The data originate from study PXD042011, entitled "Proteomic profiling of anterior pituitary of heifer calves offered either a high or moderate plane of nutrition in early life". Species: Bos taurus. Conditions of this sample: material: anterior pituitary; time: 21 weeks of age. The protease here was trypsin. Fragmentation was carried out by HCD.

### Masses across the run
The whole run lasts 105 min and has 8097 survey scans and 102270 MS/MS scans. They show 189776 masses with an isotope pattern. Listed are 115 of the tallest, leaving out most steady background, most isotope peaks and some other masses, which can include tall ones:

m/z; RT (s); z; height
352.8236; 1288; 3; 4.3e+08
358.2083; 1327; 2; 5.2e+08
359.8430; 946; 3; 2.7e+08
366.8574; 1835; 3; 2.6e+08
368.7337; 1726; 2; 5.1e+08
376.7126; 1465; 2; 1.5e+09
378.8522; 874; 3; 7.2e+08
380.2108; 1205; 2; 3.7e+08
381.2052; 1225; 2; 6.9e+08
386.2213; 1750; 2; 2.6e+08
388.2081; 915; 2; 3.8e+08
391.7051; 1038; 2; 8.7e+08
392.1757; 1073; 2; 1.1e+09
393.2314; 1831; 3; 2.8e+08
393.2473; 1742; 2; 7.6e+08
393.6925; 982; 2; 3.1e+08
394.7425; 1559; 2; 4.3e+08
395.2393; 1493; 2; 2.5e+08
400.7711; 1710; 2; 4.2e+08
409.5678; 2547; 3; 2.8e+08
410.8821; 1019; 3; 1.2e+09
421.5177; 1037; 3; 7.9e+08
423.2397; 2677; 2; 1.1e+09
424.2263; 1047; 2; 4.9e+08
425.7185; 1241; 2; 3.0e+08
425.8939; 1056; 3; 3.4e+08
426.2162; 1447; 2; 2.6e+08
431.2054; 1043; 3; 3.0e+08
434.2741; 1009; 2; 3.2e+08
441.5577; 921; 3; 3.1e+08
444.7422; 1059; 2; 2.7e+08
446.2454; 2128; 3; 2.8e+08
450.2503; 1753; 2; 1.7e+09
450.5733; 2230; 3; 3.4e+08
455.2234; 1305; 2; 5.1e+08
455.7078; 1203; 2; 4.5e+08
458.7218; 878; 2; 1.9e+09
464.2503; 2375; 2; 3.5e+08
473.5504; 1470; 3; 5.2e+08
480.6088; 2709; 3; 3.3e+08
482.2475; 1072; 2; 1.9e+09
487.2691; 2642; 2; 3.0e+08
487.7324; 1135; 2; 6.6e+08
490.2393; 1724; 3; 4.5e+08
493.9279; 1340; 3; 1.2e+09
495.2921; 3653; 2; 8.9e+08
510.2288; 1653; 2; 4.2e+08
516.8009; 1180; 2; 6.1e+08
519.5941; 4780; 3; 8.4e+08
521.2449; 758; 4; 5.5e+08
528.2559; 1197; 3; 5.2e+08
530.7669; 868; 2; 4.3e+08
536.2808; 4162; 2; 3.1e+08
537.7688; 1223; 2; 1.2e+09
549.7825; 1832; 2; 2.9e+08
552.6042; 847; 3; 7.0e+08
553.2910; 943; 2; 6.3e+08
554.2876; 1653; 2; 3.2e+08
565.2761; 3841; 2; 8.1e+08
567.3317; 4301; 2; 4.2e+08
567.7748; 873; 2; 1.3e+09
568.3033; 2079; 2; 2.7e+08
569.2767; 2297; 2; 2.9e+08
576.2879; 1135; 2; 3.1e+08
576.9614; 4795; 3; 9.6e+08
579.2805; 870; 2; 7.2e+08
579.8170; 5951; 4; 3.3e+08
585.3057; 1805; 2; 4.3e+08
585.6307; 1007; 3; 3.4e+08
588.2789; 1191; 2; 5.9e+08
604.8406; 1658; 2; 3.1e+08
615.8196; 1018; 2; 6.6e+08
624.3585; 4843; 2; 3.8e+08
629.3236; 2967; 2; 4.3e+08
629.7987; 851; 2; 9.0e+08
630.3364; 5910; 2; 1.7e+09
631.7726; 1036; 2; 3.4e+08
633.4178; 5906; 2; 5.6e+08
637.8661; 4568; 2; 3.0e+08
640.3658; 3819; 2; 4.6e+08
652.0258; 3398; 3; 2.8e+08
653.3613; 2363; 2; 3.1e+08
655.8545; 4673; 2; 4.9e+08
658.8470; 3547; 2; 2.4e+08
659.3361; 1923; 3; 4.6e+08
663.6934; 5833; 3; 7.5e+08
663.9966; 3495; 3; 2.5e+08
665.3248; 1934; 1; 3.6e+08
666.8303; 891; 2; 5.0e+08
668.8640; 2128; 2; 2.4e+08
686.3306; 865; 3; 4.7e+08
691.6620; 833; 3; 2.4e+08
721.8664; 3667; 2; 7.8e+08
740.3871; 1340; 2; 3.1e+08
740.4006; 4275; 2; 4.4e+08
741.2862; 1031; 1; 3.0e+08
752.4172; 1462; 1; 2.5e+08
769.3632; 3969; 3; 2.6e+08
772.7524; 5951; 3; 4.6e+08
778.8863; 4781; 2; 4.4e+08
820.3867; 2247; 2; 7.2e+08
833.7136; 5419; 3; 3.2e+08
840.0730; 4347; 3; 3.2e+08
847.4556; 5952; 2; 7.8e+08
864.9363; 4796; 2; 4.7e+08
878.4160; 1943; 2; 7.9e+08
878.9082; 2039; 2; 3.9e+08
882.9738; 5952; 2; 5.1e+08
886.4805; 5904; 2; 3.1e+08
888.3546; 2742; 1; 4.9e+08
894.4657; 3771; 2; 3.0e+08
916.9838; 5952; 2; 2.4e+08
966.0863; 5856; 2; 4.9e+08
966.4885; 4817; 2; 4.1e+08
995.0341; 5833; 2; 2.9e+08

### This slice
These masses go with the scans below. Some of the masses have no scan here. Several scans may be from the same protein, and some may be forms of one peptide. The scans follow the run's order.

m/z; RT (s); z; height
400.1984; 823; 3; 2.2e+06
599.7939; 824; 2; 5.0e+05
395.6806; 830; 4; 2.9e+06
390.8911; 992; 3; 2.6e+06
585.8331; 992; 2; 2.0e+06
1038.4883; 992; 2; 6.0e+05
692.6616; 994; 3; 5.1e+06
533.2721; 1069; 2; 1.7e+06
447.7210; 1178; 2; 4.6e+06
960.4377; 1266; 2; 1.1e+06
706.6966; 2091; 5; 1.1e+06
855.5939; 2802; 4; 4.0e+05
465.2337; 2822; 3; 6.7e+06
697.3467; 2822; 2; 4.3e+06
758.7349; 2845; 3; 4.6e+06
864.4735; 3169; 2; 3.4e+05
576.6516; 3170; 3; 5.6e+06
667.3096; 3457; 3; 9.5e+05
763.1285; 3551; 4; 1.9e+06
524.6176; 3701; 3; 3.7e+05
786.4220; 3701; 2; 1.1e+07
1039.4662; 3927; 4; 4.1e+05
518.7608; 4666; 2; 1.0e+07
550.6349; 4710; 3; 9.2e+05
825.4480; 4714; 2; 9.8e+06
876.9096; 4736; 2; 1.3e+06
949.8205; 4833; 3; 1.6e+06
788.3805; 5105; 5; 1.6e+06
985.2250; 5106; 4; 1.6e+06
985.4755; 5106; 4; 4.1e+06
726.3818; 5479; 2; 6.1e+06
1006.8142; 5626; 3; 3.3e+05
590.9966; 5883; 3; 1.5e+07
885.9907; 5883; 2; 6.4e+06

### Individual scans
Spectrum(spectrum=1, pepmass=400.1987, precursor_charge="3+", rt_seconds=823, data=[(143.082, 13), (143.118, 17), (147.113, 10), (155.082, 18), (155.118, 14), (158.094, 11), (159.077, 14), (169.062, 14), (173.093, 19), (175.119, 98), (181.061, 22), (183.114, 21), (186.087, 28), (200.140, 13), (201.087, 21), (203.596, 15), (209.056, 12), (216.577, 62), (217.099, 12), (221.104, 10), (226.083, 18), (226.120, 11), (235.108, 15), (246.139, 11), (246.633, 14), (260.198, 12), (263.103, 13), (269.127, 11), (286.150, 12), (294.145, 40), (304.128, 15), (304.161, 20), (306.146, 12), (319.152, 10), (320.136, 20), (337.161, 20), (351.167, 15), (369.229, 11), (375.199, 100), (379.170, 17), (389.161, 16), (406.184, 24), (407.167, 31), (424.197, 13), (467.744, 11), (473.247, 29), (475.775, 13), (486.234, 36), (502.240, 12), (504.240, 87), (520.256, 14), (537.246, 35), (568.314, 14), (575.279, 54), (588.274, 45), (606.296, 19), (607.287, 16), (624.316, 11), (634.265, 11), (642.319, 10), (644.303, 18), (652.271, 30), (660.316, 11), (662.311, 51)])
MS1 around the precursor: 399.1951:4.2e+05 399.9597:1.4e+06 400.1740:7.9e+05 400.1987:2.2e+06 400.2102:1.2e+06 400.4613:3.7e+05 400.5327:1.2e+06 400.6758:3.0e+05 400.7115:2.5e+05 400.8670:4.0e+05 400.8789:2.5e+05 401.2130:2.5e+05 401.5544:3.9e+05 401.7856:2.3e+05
Ion assignments:
  175.119 y1
  304.161 y2
  375.199 y3
  504.240 y4
  575.279 y5
  662.311 y6
  337.161 b3
  424.197 b4
  624.316 b6
  158.094 y1-NH3
  286.150 y2-H2O
  486.234 y4-H2O
  644.303 y6-H2O
  319.152 b3-H2O
  320.136 b3-NH3
  406.184 b4-H2O
  407.167 b4-NH3
  203.596 b4-H2O 2+
  520.256 b5-NH3
  606.296 b6-H2O
  607.287 b6-NH3
  159.077 int(SA)
  173.093 int(AE-CO)
  201.087 int(AE)
Sequence: QAHSLSAEAER, 0.99

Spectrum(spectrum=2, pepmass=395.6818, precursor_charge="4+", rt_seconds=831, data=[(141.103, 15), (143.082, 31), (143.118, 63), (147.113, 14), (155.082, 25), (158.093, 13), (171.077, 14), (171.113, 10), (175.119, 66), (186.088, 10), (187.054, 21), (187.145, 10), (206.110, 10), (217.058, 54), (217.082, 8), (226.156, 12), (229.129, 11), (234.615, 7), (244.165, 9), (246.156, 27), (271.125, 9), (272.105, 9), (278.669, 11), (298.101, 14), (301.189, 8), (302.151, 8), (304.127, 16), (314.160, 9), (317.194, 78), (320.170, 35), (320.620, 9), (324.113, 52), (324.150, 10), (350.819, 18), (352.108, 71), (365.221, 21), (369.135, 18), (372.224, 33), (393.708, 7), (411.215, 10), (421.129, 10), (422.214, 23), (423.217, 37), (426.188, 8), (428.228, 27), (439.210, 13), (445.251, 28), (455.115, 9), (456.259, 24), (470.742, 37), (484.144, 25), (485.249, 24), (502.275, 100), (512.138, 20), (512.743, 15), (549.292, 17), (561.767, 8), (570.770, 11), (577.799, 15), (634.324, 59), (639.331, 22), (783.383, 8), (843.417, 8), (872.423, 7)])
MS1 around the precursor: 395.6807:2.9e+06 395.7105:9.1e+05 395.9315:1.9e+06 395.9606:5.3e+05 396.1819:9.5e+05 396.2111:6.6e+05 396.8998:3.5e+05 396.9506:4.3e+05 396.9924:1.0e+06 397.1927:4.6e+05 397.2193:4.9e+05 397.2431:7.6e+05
Ion assignments:
  175.119 y1
  246.156 y2
  317.194 y3
  445.251 y4
  502.275 y5
  639.331 y6
  320.170 y6 2+
  393.708 y7 2+
  843.417 y8
  422.214 y8 2+
  470.742 y9 2+
  314.160 y9 3+
  352.108 b3
  512.138 b4
  320.620 b5 2+
  158.093 y1-NH3
  229.129 y2-NH3
  428.228 y4-NH3
  485.249 y5-NH3
  187.054 a2
  324.113 a3
  484.144 a4
  143.082 int(AA)
  155.082 int(PG)
  186.088 int(GQ)
  226.156 int(KP)
  302.151 int(PGF)
  369.135 int(AHC[Carbamidomethyl])
  439.210 int(PGFH)
Sequence: C[Pyro-carbamidomethyl]AHC[Carbamidomethyl]KPGFHGQAAR, 0.70

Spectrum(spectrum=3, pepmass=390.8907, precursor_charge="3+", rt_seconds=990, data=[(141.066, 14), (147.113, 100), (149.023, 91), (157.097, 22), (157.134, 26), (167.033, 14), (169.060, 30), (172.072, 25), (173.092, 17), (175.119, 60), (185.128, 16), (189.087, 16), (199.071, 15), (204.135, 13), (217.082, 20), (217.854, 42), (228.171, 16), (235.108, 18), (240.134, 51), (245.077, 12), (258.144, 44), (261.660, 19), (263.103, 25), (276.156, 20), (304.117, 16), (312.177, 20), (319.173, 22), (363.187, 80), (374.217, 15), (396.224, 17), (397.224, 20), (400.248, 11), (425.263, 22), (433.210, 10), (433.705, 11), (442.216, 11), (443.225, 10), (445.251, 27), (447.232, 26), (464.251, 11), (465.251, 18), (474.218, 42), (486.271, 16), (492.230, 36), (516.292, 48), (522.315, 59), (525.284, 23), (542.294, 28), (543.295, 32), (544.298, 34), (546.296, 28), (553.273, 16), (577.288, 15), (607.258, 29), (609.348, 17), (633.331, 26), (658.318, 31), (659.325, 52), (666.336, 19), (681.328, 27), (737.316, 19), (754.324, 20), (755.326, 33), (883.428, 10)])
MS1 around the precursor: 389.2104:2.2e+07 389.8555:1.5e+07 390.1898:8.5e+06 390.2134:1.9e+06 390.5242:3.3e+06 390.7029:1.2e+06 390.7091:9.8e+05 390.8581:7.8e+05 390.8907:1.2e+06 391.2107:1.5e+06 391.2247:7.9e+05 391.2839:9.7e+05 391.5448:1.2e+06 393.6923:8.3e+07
Ion assignments:
  175.119 y1
  374.217 y3
  445.251 y4
  516.292 y5
  486.271 y9 2+
  443.225 b4
  542.294 b5
Sequence: KAQDVLAAQAR, 0.90

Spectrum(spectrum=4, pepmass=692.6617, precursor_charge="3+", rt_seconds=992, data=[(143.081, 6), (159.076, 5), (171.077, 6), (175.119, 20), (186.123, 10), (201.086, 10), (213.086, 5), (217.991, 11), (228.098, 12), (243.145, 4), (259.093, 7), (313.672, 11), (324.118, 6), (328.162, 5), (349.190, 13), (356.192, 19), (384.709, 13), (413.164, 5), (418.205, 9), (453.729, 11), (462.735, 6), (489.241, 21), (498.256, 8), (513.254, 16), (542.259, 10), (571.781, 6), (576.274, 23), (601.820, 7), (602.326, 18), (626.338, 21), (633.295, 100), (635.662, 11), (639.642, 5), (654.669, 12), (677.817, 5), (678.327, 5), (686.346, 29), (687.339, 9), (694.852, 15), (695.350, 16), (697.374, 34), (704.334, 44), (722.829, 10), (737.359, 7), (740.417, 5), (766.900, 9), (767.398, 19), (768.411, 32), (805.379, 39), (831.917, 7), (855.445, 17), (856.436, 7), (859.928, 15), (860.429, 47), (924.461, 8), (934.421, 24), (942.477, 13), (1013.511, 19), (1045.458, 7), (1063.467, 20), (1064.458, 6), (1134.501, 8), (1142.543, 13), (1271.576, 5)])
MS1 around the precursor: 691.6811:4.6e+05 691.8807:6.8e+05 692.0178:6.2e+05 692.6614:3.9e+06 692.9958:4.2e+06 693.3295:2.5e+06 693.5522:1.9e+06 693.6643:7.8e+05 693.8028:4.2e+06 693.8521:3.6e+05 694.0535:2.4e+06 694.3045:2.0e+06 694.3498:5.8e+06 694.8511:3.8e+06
Ion assignments:
  175.119 y1
  418.205 y3
  489.241 y4
  576.274 y5
  633.295 y6
  704.334 y7
  805.379 y8
  934.421 y9
  1063.467 y10
  1134.501 y11
  513.254 b5
  626.338 b6
  313.672 b6 2+
  697.374 b7
  349.190 b7 2+
  768.411 b8
  384.709 b8 2+
  855.445 b9
  942.477 b10
  1013.511 b11
  571.781 b12 2+
  1045.458 y10-H2O
  924.461 b10-H2O
  462.735 b10-H2O 2+
  498.256 b11-H2O 2+
  677.817 b14-H2O 2+
  740.417 a8
  143.081 int(AA)
  159.076 int(AS)
  201.086 int(AE)
  259.093 int(EE)
Sequence: RAGNNLAASSAEETAGSAQDR, 0.99

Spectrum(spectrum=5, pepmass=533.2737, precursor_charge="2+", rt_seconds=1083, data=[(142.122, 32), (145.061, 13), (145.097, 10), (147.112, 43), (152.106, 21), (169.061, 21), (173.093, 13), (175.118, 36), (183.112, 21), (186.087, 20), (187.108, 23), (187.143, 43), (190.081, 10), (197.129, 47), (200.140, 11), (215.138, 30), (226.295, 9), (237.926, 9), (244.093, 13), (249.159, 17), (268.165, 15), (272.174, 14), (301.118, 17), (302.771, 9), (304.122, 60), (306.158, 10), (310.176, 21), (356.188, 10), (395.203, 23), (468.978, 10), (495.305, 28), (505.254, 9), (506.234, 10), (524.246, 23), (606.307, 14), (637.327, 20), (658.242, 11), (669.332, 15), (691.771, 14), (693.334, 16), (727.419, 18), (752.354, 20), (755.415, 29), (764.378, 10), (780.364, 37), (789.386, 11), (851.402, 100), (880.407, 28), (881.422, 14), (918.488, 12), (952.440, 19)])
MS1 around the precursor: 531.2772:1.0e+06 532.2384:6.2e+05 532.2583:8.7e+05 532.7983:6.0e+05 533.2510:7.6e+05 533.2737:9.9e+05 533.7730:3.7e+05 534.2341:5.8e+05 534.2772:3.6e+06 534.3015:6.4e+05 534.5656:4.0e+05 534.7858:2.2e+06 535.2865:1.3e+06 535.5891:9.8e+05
Ion assignments:
  175.118 y1
  505.254 y4
  606.307 y5
  693.334 y6
  780.364 y7
  851.402 y8
  215.138 b2
  197.129 b2-H2O
  268.165 b3-H2O
  187.143 a2
Sequence: LTASSTC[Carbamidomethyl]GLR, 0.99

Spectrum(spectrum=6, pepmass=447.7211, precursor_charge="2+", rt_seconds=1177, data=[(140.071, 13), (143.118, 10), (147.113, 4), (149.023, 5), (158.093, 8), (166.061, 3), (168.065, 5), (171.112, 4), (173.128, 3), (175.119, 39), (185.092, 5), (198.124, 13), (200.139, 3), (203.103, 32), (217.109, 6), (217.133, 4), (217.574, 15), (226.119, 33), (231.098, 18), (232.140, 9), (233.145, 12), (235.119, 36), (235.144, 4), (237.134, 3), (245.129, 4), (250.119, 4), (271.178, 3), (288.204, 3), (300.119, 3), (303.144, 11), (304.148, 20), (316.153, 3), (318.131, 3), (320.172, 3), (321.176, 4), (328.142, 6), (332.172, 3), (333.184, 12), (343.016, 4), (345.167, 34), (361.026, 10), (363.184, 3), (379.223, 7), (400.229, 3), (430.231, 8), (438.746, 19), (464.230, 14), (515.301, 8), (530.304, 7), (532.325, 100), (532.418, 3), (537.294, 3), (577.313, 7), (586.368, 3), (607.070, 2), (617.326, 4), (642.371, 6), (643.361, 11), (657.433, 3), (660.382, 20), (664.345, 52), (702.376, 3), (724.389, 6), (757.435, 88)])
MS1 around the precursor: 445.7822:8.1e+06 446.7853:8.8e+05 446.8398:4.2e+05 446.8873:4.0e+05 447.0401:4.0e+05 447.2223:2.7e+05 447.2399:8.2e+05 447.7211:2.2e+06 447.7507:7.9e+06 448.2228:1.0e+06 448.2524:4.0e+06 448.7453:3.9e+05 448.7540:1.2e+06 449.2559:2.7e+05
Ion assignments:
  175.119 y1
  464.230 y4
  577.313 y5
  664.345 y6
  231.098 b2
  318.131 b3
  158.093 y1-NH3
  300.119 b3-H2O
  203.103 a2
Sequence: TESLMSAR, 0.98

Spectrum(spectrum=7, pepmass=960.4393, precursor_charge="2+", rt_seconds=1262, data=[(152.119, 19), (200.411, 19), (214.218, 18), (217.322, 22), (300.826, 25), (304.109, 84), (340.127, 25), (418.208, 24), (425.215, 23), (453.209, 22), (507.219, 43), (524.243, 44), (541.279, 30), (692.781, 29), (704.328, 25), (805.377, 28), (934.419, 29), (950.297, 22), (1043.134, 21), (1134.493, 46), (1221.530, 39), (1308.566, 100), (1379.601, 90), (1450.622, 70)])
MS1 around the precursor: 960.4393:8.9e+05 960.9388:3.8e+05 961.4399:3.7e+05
Against scan 4, this peptide measures about 156.10 Da lighter. Shared peaks include scan 4's y3, y7, y8, y9 and y11. Moved by the same mass: that scan's b7 to 541.279 (b6 here).
Ion assignments:
  418.208 y3
  704.328 y7
  805.377 y8
  934.419 y9
  1134.493 y11
  1221.530 y12
  1308.566 y13
  1379.601 y14
  1450.622 y15
  541.279 b6
  340.127 b4-NH3
  453.209 b5-NH3
  524.243 b6-NH3
Sequence: AGNNLAASSAEETAGSAQDR, 0.90

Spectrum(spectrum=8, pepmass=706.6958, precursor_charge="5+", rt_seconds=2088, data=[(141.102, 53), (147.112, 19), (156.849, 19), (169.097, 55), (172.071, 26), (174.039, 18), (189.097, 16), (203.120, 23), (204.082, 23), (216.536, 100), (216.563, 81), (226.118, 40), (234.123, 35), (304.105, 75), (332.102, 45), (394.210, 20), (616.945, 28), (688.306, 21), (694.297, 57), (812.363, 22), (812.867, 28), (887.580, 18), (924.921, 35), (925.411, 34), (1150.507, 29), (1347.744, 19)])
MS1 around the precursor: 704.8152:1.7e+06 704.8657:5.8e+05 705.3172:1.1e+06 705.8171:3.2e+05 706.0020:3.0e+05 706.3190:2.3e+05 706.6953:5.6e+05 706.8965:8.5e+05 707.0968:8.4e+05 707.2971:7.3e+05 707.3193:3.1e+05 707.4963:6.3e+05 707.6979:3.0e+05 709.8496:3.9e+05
Ion assignments:
  147.112 y1
  694.297 y6
  812.363 y15 2+
  924.921 y18 2+
  616.945 y18 3+
  172.071 b2
  332.102 b3
  304.105 a3
  226.118 int(APG)
  394.210 int(PAPGA)
  812.867 y15 2+ isotope
Sequence: GNC[Carbamidomethyl]FC[Carbamidomethyl]YGHASQC[Carbamidomethyl]APAPGAPAHAEGMVHGAC[Carbamidomethyl]VC[Carbamidomethyl]K, 0.60

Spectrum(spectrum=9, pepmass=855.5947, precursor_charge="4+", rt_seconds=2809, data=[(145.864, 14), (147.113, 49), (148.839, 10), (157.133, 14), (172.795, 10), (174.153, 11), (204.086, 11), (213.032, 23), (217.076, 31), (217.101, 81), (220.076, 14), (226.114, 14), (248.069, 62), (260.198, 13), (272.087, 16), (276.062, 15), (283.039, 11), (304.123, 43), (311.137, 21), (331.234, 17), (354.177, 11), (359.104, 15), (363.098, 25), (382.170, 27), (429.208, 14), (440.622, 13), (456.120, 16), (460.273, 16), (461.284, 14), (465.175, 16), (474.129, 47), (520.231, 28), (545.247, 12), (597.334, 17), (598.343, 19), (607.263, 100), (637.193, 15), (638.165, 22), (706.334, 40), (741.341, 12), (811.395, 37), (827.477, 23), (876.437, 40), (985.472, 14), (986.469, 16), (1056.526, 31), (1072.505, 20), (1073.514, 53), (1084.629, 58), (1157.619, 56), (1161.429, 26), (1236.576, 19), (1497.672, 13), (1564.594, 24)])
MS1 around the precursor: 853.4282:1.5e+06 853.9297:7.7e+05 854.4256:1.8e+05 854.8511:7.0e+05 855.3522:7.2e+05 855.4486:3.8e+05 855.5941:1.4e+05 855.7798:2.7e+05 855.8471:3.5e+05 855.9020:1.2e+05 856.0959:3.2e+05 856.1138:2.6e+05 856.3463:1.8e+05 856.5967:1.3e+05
Ion assignments:
  520.231 y4
  607.263 y5
  706.334 y6
  876.437 y8
  1157.619 y11
  811.395 y15 2+
  248.069 b2
  363.098 b3
  220.076 a2
  465.175 int(DPHD)
Sequence: SC[Carbamidomethyl]DC[Carbamidomethyl]DPMGSQDGGRC[Carbamidomethyl]DPHDDPALGLVSGQC[Carbamidomethyl]R, 0.90

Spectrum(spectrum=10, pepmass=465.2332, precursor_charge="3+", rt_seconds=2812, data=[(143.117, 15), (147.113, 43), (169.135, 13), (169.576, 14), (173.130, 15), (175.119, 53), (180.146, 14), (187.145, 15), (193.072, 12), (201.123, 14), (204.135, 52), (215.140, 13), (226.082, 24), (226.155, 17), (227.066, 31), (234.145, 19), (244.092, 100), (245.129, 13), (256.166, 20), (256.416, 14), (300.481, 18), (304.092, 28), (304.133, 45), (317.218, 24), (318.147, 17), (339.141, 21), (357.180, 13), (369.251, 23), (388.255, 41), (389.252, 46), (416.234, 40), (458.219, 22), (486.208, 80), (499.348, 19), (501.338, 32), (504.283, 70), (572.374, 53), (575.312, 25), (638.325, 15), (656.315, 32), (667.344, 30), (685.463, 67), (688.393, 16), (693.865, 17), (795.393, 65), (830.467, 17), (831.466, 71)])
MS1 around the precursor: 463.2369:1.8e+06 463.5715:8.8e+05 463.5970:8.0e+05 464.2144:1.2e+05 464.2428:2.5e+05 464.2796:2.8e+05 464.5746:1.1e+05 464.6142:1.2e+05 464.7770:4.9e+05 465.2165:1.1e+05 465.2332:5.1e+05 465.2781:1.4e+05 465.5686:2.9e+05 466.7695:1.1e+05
Ion assignments:
  175.119 y1
  389.252 y3
  504.283 y4
  667.344 y5
  795.393 y7
  339.141 b3
  486.208 b4
  656.315 b6
  458.219 a4
Sequence: HSNFLGAYDTIR, 0.99

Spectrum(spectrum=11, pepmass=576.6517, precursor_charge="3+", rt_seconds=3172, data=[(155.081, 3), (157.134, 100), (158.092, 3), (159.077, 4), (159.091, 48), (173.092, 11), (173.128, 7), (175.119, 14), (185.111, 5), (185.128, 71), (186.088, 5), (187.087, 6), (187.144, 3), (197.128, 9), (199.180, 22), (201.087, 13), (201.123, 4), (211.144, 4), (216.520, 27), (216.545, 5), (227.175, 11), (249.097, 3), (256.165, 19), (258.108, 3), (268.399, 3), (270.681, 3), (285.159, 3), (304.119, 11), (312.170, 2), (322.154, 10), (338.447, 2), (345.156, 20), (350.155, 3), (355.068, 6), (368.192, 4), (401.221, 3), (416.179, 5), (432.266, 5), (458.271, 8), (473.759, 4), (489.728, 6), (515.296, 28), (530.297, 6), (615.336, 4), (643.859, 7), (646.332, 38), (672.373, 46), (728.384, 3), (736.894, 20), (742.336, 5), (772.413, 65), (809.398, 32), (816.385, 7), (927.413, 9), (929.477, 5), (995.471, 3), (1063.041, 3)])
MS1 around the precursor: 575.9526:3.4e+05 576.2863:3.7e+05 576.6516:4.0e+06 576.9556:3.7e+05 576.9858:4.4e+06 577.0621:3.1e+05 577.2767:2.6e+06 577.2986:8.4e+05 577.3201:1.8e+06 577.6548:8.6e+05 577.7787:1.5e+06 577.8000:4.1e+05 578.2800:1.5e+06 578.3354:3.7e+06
Ion assignments:
  175.119 y1
  432.266 y3
  473.759 y8 2+
  530.297 y9 2+
  643.859 y12 2+
  672.373 y13 2+
  736.894 y14 2+
  772.413 y15 2+
  185.128 b2
  256.165 b3
  158.092 y1-NH3
  929.477 y8-NH3
  728.384 y14-NH3 2+
  157.134 a2
  173.092 int(AE-CO)
  173.128 int(LS-CO)
  199.180 int(IL-CO)
  201.087 int(AE)
  201.123 int(LS)
  227.175 int(IL)
  258.108 int(AEG)
Sequence: ALAEGGGILSQVAETRR, 0.99

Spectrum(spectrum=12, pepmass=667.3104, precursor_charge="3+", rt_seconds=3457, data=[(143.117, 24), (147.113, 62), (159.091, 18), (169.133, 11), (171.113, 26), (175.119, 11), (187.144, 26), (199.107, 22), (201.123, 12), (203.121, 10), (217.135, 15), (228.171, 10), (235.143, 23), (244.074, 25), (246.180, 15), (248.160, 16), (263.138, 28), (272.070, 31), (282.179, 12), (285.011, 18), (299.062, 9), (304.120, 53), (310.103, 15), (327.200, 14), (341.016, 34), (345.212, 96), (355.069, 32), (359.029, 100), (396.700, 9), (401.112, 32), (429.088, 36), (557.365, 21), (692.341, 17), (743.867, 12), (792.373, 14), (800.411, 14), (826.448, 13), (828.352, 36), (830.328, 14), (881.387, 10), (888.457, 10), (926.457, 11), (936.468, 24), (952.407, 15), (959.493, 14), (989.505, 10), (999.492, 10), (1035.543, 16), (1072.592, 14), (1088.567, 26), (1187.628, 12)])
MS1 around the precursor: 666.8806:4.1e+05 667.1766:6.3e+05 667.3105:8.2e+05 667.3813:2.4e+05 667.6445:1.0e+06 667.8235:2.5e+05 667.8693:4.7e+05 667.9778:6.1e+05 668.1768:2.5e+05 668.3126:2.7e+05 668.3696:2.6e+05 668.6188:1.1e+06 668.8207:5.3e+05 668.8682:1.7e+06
Ion assignments:
  147.113 y1
  248.160 y2
  345.212 y3
  926.457 y7
  743.867 y11 2+
  800.411 y12 2+
  272.070 b2
  401.112 b3
  830.328 b6
  828.352 b12 2+
  327.200 y3-H2O
  244.074 a2
Sequence: [Gln->pyro-Glu]-QC[Carbamidomethyl]ELC[Carbamidomethyl]RPFFYRDPTK, 0.99

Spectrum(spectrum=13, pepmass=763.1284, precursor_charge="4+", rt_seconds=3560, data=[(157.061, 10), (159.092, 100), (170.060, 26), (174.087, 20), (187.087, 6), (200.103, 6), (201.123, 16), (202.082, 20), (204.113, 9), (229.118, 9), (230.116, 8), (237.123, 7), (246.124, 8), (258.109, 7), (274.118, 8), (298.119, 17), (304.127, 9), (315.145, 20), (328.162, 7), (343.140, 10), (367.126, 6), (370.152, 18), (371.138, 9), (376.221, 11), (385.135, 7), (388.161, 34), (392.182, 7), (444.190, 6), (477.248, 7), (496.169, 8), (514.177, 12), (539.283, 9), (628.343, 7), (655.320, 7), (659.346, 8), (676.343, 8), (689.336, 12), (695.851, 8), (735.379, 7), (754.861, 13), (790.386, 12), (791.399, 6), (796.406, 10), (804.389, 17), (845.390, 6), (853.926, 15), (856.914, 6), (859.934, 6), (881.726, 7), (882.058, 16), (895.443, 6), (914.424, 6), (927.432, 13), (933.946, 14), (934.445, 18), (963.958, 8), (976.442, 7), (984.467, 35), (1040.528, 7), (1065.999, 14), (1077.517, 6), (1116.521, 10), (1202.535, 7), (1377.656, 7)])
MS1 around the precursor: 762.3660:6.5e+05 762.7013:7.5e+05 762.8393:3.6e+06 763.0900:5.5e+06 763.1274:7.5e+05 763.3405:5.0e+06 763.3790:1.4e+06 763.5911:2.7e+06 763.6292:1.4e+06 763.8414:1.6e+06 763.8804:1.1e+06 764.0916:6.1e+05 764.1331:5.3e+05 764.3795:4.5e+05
Ion assignments:
  659.346 y5
  796.406 y6
  856.914 y14 2+
  914.424 y15 2+
  963.958 y16 2+
  1077.517 y19 2+
  200.103 b2
  328.162 b4
  655.320 b8
Sequence: AQGAAQGAIQGAVVDTQDTEQTLHQVQER, 0.90

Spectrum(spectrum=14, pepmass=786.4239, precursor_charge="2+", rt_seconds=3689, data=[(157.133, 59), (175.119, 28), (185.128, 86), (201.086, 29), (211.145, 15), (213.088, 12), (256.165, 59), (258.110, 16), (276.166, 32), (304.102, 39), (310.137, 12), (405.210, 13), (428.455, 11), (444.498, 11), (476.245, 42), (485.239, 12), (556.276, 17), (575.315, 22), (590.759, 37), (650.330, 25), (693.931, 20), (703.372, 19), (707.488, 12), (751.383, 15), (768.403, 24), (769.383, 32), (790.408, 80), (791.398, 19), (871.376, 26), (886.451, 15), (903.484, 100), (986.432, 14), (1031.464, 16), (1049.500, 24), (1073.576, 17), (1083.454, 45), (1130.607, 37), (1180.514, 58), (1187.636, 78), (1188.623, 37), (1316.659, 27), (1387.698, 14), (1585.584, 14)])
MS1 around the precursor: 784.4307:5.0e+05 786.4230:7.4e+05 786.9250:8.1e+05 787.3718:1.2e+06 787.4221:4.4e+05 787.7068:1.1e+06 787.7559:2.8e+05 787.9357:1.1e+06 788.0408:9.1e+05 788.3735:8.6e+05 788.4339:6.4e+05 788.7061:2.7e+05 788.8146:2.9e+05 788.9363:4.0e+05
Against scan 11, this peptide measures about 156.10 Da lighter. Recurring here: that scan's b2, b3 and y1. Shifted by that mass: that scan's y3 to 276.166 (y2 here).
Ion assignments:
  175.119 y1
  276.166 y2
  405.210 y3
  476.245 y4
  575.315 y5
  703.372 y6
  790.408 y7
  903.484 y8
  1073.576 y10
  1130.607 y11
  1187.636 y12
  1316.659 y13
  1387.698 y14
  185.128 b2
  256.165 b3
  556.276 b7
  886.451 y8-NH3
  650.330 y13-NH3 2+
  157.133 a2
  201.086 int(AE)
  258.110 int(AEG)
Sequence: ALAEGGGILSQVAETR, 0.99

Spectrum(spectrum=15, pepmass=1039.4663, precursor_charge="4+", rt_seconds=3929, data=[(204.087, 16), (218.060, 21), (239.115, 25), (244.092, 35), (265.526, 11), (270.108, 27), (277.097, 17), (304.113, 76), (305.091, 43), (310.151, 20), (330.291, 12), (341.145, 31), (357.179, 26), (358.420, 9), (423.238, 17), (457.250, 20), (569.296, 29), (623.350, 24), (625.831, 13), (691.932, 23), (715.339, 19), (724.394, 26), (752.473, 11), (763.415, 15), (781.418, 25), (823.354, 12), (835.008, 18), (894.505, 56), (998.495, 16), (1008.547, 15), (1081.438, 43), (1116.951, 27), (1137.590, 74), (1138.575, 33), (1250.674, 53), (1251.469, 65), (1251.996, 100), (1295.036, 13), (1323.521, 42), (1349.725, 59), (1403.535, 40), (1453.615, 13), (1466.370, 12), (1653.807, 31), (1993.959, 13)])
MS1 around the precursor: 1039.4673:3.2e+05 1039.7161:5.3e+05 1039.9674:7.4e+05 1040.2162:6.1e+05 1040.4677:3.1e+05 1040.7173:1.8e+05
Ion assignments:
  457.250 y4
  715.339 y6
  823.354 y15 2+
  1081.438 y20 2+
  1116.951 y21 2+
  1295.036 y25 2+
  1323.521 y26 2+
  1403.535 y27 2+
  239.115 b2
  310.151 b3
  423.238 b4
  623.350 b6
  724.394 b7
  781.418 b8
  894.505 b9
  1008.547 b10
  1137.590 b11
  569.296 b11 2+
  1250.674 b12
  625.831 b12 2+
  1349.725 b13
  1653.807 b16
  1993.959 b20
  763.415 b8-H2O
  218.060 int(C[Carbamidomethyl]G)
  244.092 int(NE)
  270.108 int(PGD)
  305.091 int(C[Carbamidomethyl]GS)
  341.145 int(PGDA)
  357.179 int(INE)
Sequence: THALSLTGINELVC[Carbamidomethyl]GSPGDAPC[Carbamidomethyl]ATSPC[Carbamidomethyl]GGAGC[Carbamidomethyl]RDEEGQPR, 0.90

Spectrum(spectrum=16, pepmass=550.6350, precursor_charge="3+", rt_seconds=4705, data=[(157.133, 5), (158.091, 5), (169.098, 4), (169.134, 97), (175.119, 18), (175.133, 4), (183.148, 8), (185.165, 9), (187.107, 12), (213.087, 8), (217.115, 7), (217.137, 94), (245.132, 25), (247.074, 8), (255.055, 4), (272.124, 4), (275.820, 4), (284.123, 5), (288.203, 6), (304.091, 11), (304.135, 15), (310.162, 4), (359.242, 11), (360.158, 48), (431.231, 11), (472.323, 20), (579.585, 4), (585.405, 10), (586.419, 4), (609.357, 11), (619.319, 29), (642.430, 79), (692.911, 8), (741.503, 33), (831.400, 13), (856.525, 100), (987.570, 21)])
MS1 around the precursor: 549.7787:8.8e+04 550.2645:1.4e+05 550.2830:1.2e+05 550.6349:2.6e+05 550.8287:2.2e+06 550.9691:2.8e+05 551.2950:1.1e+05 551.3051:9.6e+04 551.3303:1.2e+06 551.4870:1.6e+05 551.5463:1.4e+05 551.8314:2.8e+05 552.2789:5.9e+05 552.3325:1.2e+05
Ion assignments:
  175.119 y1
  619.319 y5
  310.162 y5 2+
  831.400 y7
  609.357 b6
  158.091 y1-NH3
  185.165 a2
Sequence: VLDPAIPIPDPYSPR, 0.90

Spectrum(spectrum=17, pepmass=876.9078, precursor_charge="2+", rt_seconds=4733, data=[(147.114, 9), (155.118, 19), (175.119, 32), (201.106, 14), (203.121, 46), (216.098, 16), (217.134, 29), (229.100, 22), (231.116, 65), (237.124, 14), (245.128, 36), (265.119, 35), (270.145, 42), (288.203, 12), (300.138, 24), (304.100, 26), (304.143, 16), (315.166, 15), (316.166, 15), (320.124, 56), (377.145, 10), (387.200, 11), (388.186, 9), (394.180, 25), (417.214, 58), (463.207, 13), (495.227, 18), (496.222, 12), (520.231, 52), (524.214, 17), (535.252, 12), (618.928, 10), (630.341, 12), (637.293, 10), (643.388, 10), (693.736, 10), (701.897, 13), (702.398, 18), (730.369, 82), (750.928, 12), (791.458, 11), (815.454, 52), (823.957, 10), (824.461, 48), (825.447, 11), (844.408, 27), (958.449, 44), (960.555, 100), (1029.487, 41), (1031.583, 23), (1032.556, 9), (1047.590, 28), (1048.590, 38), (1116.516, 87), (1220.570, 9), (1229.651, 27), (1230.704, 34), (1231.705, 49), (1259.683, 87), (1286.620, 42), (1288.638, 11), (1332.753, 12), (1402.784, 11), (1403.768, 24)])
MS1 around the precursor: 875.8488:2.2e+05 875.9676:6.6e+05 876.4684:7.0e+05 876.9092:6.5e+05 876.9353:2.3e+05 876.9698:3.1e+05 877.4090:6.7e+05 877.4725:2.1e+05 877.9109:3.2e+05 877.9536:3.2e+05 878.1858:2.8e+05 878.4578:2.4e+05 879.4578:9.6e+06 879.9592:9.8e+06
Ion assignments:
  175.119 y1
  463.207 y3
  520.231 y4
  730.369 y6
  844.408 y7
  958.449 y8
  1029.487 y9
  1116.516 y10
  1286.620 y12
  320.124 b3
  524.214 b5
  637.293 b6
  496.222 a5
Sequence: DGFFGLSANNPLGC[Carbamidomethyl]QR, 0.99

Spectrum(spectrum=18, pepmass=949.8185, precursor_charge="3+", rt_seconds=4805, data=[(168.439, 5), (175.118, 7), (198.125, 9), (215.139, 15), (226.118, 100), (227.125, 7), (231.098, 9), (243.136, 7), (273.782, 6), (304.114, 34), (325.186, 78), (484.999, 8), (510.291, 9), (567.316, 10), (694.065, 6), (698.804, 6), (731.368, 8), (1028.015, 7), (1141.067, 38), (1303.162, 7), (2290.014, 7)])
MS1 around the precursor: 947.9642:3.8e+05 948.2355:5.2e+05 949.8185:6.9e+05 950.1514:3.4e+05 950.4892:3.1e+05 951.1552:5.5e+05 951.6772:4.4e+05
Ion assignments:
  175.118 y1
  1028.015 y18 2+
  1141.067 y20 2+
  1303.162 y23 2+
  243.136 b2
  567.316 b5
  215.139 a2
  325.186 int(PQV)
Sequence: LEPQVPEQWAEMELTVQRPGPVSAR, 0.60

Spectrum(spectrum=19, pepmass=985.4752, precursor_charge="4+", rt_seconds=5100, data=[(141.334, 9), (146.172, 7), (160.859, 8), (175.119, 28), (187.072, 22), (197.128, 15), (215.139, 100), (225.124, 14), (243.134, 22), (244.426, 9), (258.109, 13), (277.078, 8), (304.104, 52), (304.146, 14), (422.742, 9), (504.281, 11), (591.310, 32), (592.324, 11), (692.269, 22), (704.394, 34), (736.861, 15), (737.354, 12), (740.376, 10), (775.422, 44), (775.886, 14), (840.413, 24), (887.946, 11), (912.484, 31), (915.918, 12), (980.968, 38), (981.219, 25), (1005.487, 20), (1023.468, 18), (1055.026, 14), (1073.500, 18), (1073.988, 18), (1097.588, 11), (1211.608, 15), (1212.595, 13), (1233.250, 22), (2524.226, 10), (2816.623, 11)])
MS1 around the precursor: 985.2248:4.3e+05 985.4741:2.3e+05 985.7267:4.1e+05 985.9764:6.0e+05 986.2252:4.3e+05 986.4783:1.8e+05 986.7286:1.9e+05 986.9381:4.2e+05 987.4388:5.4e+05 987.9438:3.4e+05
Ion assignments:
  175.119 y1
  504.281 y4
  591.310 y5
  704.394 y6
  775.422 y7
  912.484 y8
  1097.588 y10
  1211.608 y11
  736.861 y13 2+
  915.918 y16 2+
  1073.500 y19 2+
  243.134 b2
  740.376 b13 2+
  775.886 b14 2+
  840.413 b15 2+
  225.124 b2-H2O
  887.946 b16-H2O 2+
  215.139 a2
  980.968 precursor-NH3 4+
  187.072 int(GE)
  258.109 int(GEA)
  981.219 precursor-NH3 4+ isotope
Sequence: EIGEATEHLTRLEAELTDVQDDNFNANHALSSLER at M+1, 0.85

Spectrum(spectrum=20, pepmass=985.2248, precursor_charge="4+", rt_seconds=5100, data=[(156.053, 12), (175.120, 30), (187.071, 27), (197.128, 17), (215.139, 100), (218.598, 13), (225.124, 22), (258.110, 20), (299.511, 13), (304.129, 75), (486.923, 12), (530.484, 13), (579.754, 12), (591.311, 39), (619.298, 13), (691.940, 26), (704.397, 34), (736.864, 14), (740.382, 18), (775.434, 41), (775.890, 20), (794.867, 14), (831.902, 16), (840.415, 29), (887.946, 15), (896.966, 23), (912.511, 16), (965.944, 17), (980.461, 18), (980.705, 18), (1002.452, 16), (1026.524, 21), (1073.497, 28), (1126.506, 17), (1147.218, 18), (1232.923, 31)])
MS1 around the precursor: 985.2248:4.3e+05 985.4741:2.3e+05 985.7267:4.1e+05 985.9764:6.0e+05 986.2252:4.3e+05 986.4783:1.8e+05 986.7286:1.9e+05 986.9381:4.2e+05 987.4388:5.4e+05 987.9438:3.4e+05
Ion assignments:
  175.120 y1
  591.311 y5
  704.397 y6
  775.434 y7
  1026.524 y9
  736.864 y13 2+
  1073.497 y19 2+
  980.461 b9
  740.382 b13 2+
  775.890 b14 2+
  840.415 b15 2+
  896.966 b16 2+
  225.124 b2-H2O
  831.902 b15-NH3 2+
  887.946 b16-H2O 2+
  215.139 a2
  980.705 precursor-H2O 4+
  187.071 int(GE)
  258.110 int(GEA)
Sequence: EIGEATEHLTRLEAELTDVQDDNFNANHALSSLER, 0.90

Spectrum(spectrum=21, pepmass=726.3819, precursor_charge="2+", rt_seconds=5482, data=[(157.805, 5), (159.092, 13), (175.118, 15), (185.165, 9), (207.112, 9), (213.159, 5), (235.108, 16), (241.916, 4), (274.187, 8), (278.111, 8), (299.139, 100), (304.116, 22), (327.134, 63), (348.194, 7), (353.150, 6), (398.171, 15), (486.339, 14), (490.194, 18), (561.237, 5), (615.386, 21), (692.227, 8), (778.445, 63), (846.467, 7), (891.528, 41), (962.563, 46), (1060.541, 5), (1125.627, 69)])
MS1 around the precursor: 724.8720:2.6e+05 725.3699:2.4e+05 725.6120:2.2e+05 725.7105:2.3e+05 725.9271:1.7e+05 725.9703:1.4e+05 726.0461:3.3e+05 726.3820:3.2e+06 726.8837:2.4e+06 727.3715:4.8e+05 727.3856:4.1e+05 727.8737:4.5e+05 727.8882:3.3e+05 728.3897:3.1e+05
Ion assignments:
  175.118 y1
  274.187 y2
  486.339 y4
  615.386 y5
  778.445 y6
  891.528 y7
  962.563 y8
  1125.627 y9
  327.134 b2
  490.194 b3
  561.237 b4
  299.139 a2
  185.165 int(LV-CO)
  207.112 int(YA-CO)
  213.159 int(LV)
  235.108 int(YA)
  398.171 int(YYA)
Sequence: YYYALYELVVR, 0.99

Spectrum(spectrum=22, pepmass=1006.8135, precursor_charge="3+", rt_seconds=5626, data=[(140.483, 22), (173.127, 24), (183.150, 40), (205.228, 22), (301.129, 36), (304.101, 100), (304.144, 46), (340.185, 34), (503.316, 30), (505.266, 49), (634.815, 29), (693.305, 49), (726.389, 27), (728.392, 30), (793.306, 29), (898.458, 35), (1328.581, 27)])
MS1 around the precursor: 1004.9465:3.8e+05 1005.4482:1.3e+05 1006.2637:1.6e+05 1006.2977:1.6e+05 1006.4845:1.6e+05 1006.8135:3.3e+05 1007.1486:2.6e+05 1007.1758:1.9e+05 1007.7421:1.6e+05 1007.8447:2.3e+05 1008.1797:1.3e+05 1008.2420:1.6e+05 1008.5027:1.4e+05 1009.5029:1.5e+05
Ion assignments:
  503.316 y5
  301.129 b2
  726.389 b6
  898.458 b8
  1328.581 b12
Sequence: HYLQLAGDGDEELNNC[Carbamidomethyl]TAVDWLTLAAK at M+1, 0.50; alternatively HYLQLAGDGDEELN[Deamidated]NC[Carbamidomethyl]TAVDWLTLAAK, 0.05; alternatively HYLQLAGDGDEELNN[Deamidated]C[Carbamidomethyl]TAVDWLTLAAK, 0.05

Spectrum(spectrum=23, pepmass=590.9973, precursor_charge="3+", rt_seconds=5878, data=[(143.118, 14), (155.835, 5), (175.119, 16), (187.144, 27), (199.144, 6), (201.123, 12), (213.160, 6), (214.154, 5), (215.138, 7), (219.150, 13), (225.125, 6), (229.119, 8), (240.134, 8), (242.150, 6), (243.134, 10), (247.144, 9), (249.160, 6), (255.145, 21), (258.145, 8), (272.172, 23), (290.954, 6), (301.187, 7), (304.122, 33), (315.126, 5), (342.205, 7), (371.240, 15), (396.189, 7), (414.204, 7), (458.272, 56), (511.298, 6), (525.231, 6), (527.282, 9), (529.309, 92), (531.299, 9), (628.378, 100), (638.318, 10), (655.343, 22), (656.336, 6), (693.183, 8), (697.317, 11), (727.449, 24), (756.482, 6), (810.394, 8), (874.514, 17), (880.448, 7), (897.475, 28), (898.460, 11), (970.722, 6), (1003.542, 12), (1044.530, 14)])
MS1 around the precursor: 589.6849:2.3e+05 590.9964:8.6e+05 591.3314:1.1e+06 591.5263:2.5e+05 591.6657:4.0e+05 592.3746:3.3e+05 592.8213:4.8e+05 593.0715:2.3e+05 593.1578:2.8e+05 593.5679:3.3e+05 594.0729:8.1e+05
Ion assignments:
  175.119 y1
  272.172 y2
  371.240 y3
  458.272 y4
  529.309 y5
  628.378 y6
  727.449 y7
  874.514 y8
  242.150 b2
  655.343 b6
  897.475 b8
  1044.530 b9
  255.145 y2-NH3
  511.298 y5-H2O
  225.125 b2-NH3
  638.318 b6-NH3
  880.448 b8-NH3
  214.154 a2
  199.144 int(VV)
  213.160 int(VL)
  215.138 int(LE-CO)
  219.150 int(FV-CO)
  240.134 int(VAS-H2O)
  243.134 int(LE)
  247.144 int(FV)
  258.145 int(VAS)
  342.205 int(VLE)
Sequence: LQEGQVLEFVVASVPR, 0.99

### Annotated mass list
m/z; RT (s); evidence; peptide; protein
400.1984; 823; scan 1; QAHSLSAEAER; LAMB2
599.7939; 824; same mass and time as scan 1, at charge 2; QAHSLSAEAER; LAMB2
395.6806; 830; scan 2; C[Pyro-carbamidomethyl]AHC[Carbamidomethyl]KPGFHGQAAR (uncertain); LAMB2, if the peptide is right
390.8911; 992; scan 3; KAQDVLAAQAR; LAMB2
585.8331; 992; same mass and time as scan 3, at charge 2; KAQDVLAAQAR; LAMB2
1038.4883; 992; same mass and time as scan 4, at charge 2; RAGNNLAASSAEETAGSAQDR; LAMB2
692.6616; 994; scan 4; RAGNNLAASSAEETAGSAQDR; LAMB2
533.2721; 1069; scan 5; LTASSTC[Carbamidomethyl]GLR; LAMB2
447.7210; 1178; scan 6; TESLMSAR; LAMB2
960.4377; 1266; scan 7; AGNNLAASSAEETAGSAQDR; LAMB2
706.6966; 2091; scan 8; GNC[Carbamidomethyl]FC[Carbamidomethyl]YGHASQC[Carbamidomethyl]APAPGAPAHAEGMVHGAC[Carbamidomethyl]VC[Carbamidomethyl]K (uncertain); LAMB2, if the peptide is right
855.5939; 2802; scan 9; SC[Carbamidomethyl]DC[Carbamidomethyl]DPMGSQDGGRC[Carbamidomethyl]DPHDDPALGLVSGQC[Carbamidomethyl]R; LAMB2
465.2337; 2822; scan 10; HSNFLGAYDTIR; LAMB2
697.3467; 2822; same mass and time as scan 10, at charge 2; HSNFLGAYDTIR; LAMB2
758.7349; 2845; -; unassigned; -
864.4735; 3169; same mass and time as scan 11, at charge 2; ALAEGGGILSQVAETRR; LAMB2
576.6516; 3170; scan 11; ALAEGGGILSQVAETRR; LAMB2
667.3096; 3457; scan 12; [Gln->pyro-Glu]-QC[Carbamidomethyl]ELC[Carbamidomethyl]RPFFYRDPTK; LAMB2
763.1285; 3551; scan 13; AQGAAQGAIQGAVVDTQDTEQTLHQVQER; LAMB2
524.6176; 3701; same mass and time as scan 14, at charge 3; ALAEGGGILSQVAETR; LAMB2
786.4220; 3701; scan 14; ALAEGGGILSQVAETR; LAMB2
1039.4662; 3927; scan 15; THALSLTGINELVC[Carbamidomethyl]GSPGDAPC[Carbamidomethyl]ATSPC[Carbamidomethyl]GGAGC[Carbamidomethyl]RDEEGQPR; LAMB2
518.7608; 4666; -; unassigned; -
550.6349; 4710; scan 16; VLDPAIPIPDPYSPR; LAMB2
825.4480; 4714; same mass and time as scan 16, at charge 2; VLDPAIPIPDPYSPR; LAMB2
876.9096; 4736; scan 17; DGFFGLSANNPLGC[Carbamidomethyl]QR; LAMB2
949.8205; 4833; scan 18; LEPQVPEQWAEMELTVQRPGPVSAR (uncertain); LAMB2, if the peptide is right
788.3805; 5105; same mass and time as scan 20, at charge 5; EIGEATEHLTRLEAELTDVQDDNFNANHALSSLER; LAMB2
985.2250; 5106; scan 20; EIGEATEHLTRLEAELTDVQDDNFNANHALSSLER; LAMB2
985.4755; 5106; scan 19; EIGEATEHLTRLEAELTDVQDDNFNANHALSSLER at M+1; LAMB2
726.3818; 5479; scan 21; YYYALYELVVR; LAMB2
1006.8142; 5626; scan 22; HYLQLAGDGDEELNNC[Carbamidomethyl]TAVDWLTLAAK at M+1 (only a guess); WFS1, if the peptide is right
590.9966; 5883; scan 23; LQEGQVLEFVVASVPR; LAMB2
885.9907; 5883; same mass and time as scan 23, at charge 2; LQEGQVLEFVVASVPR; LAMB2

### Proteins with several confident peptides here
- Scans 1, 3, 4, 5, 6, 7, 9, 10, 11, 12, 13, 14, 15, 16, 17, 19, 20, 21 and 23: 18 peptides of Laminin subunit beta-2 (LAMB2, E1BDK6). These scans cover residues 66-75, 225-239, 274-284, 389-403, 413-443, 458-473, 606-621, 1272-1306, 1327-1349, 1372-1379, 1401-1440, 1470-1486, 1621-1649, 1678-1698 and 1724-1734 of its 1802 residues. Scans 2, 8 and 18 may belong here too.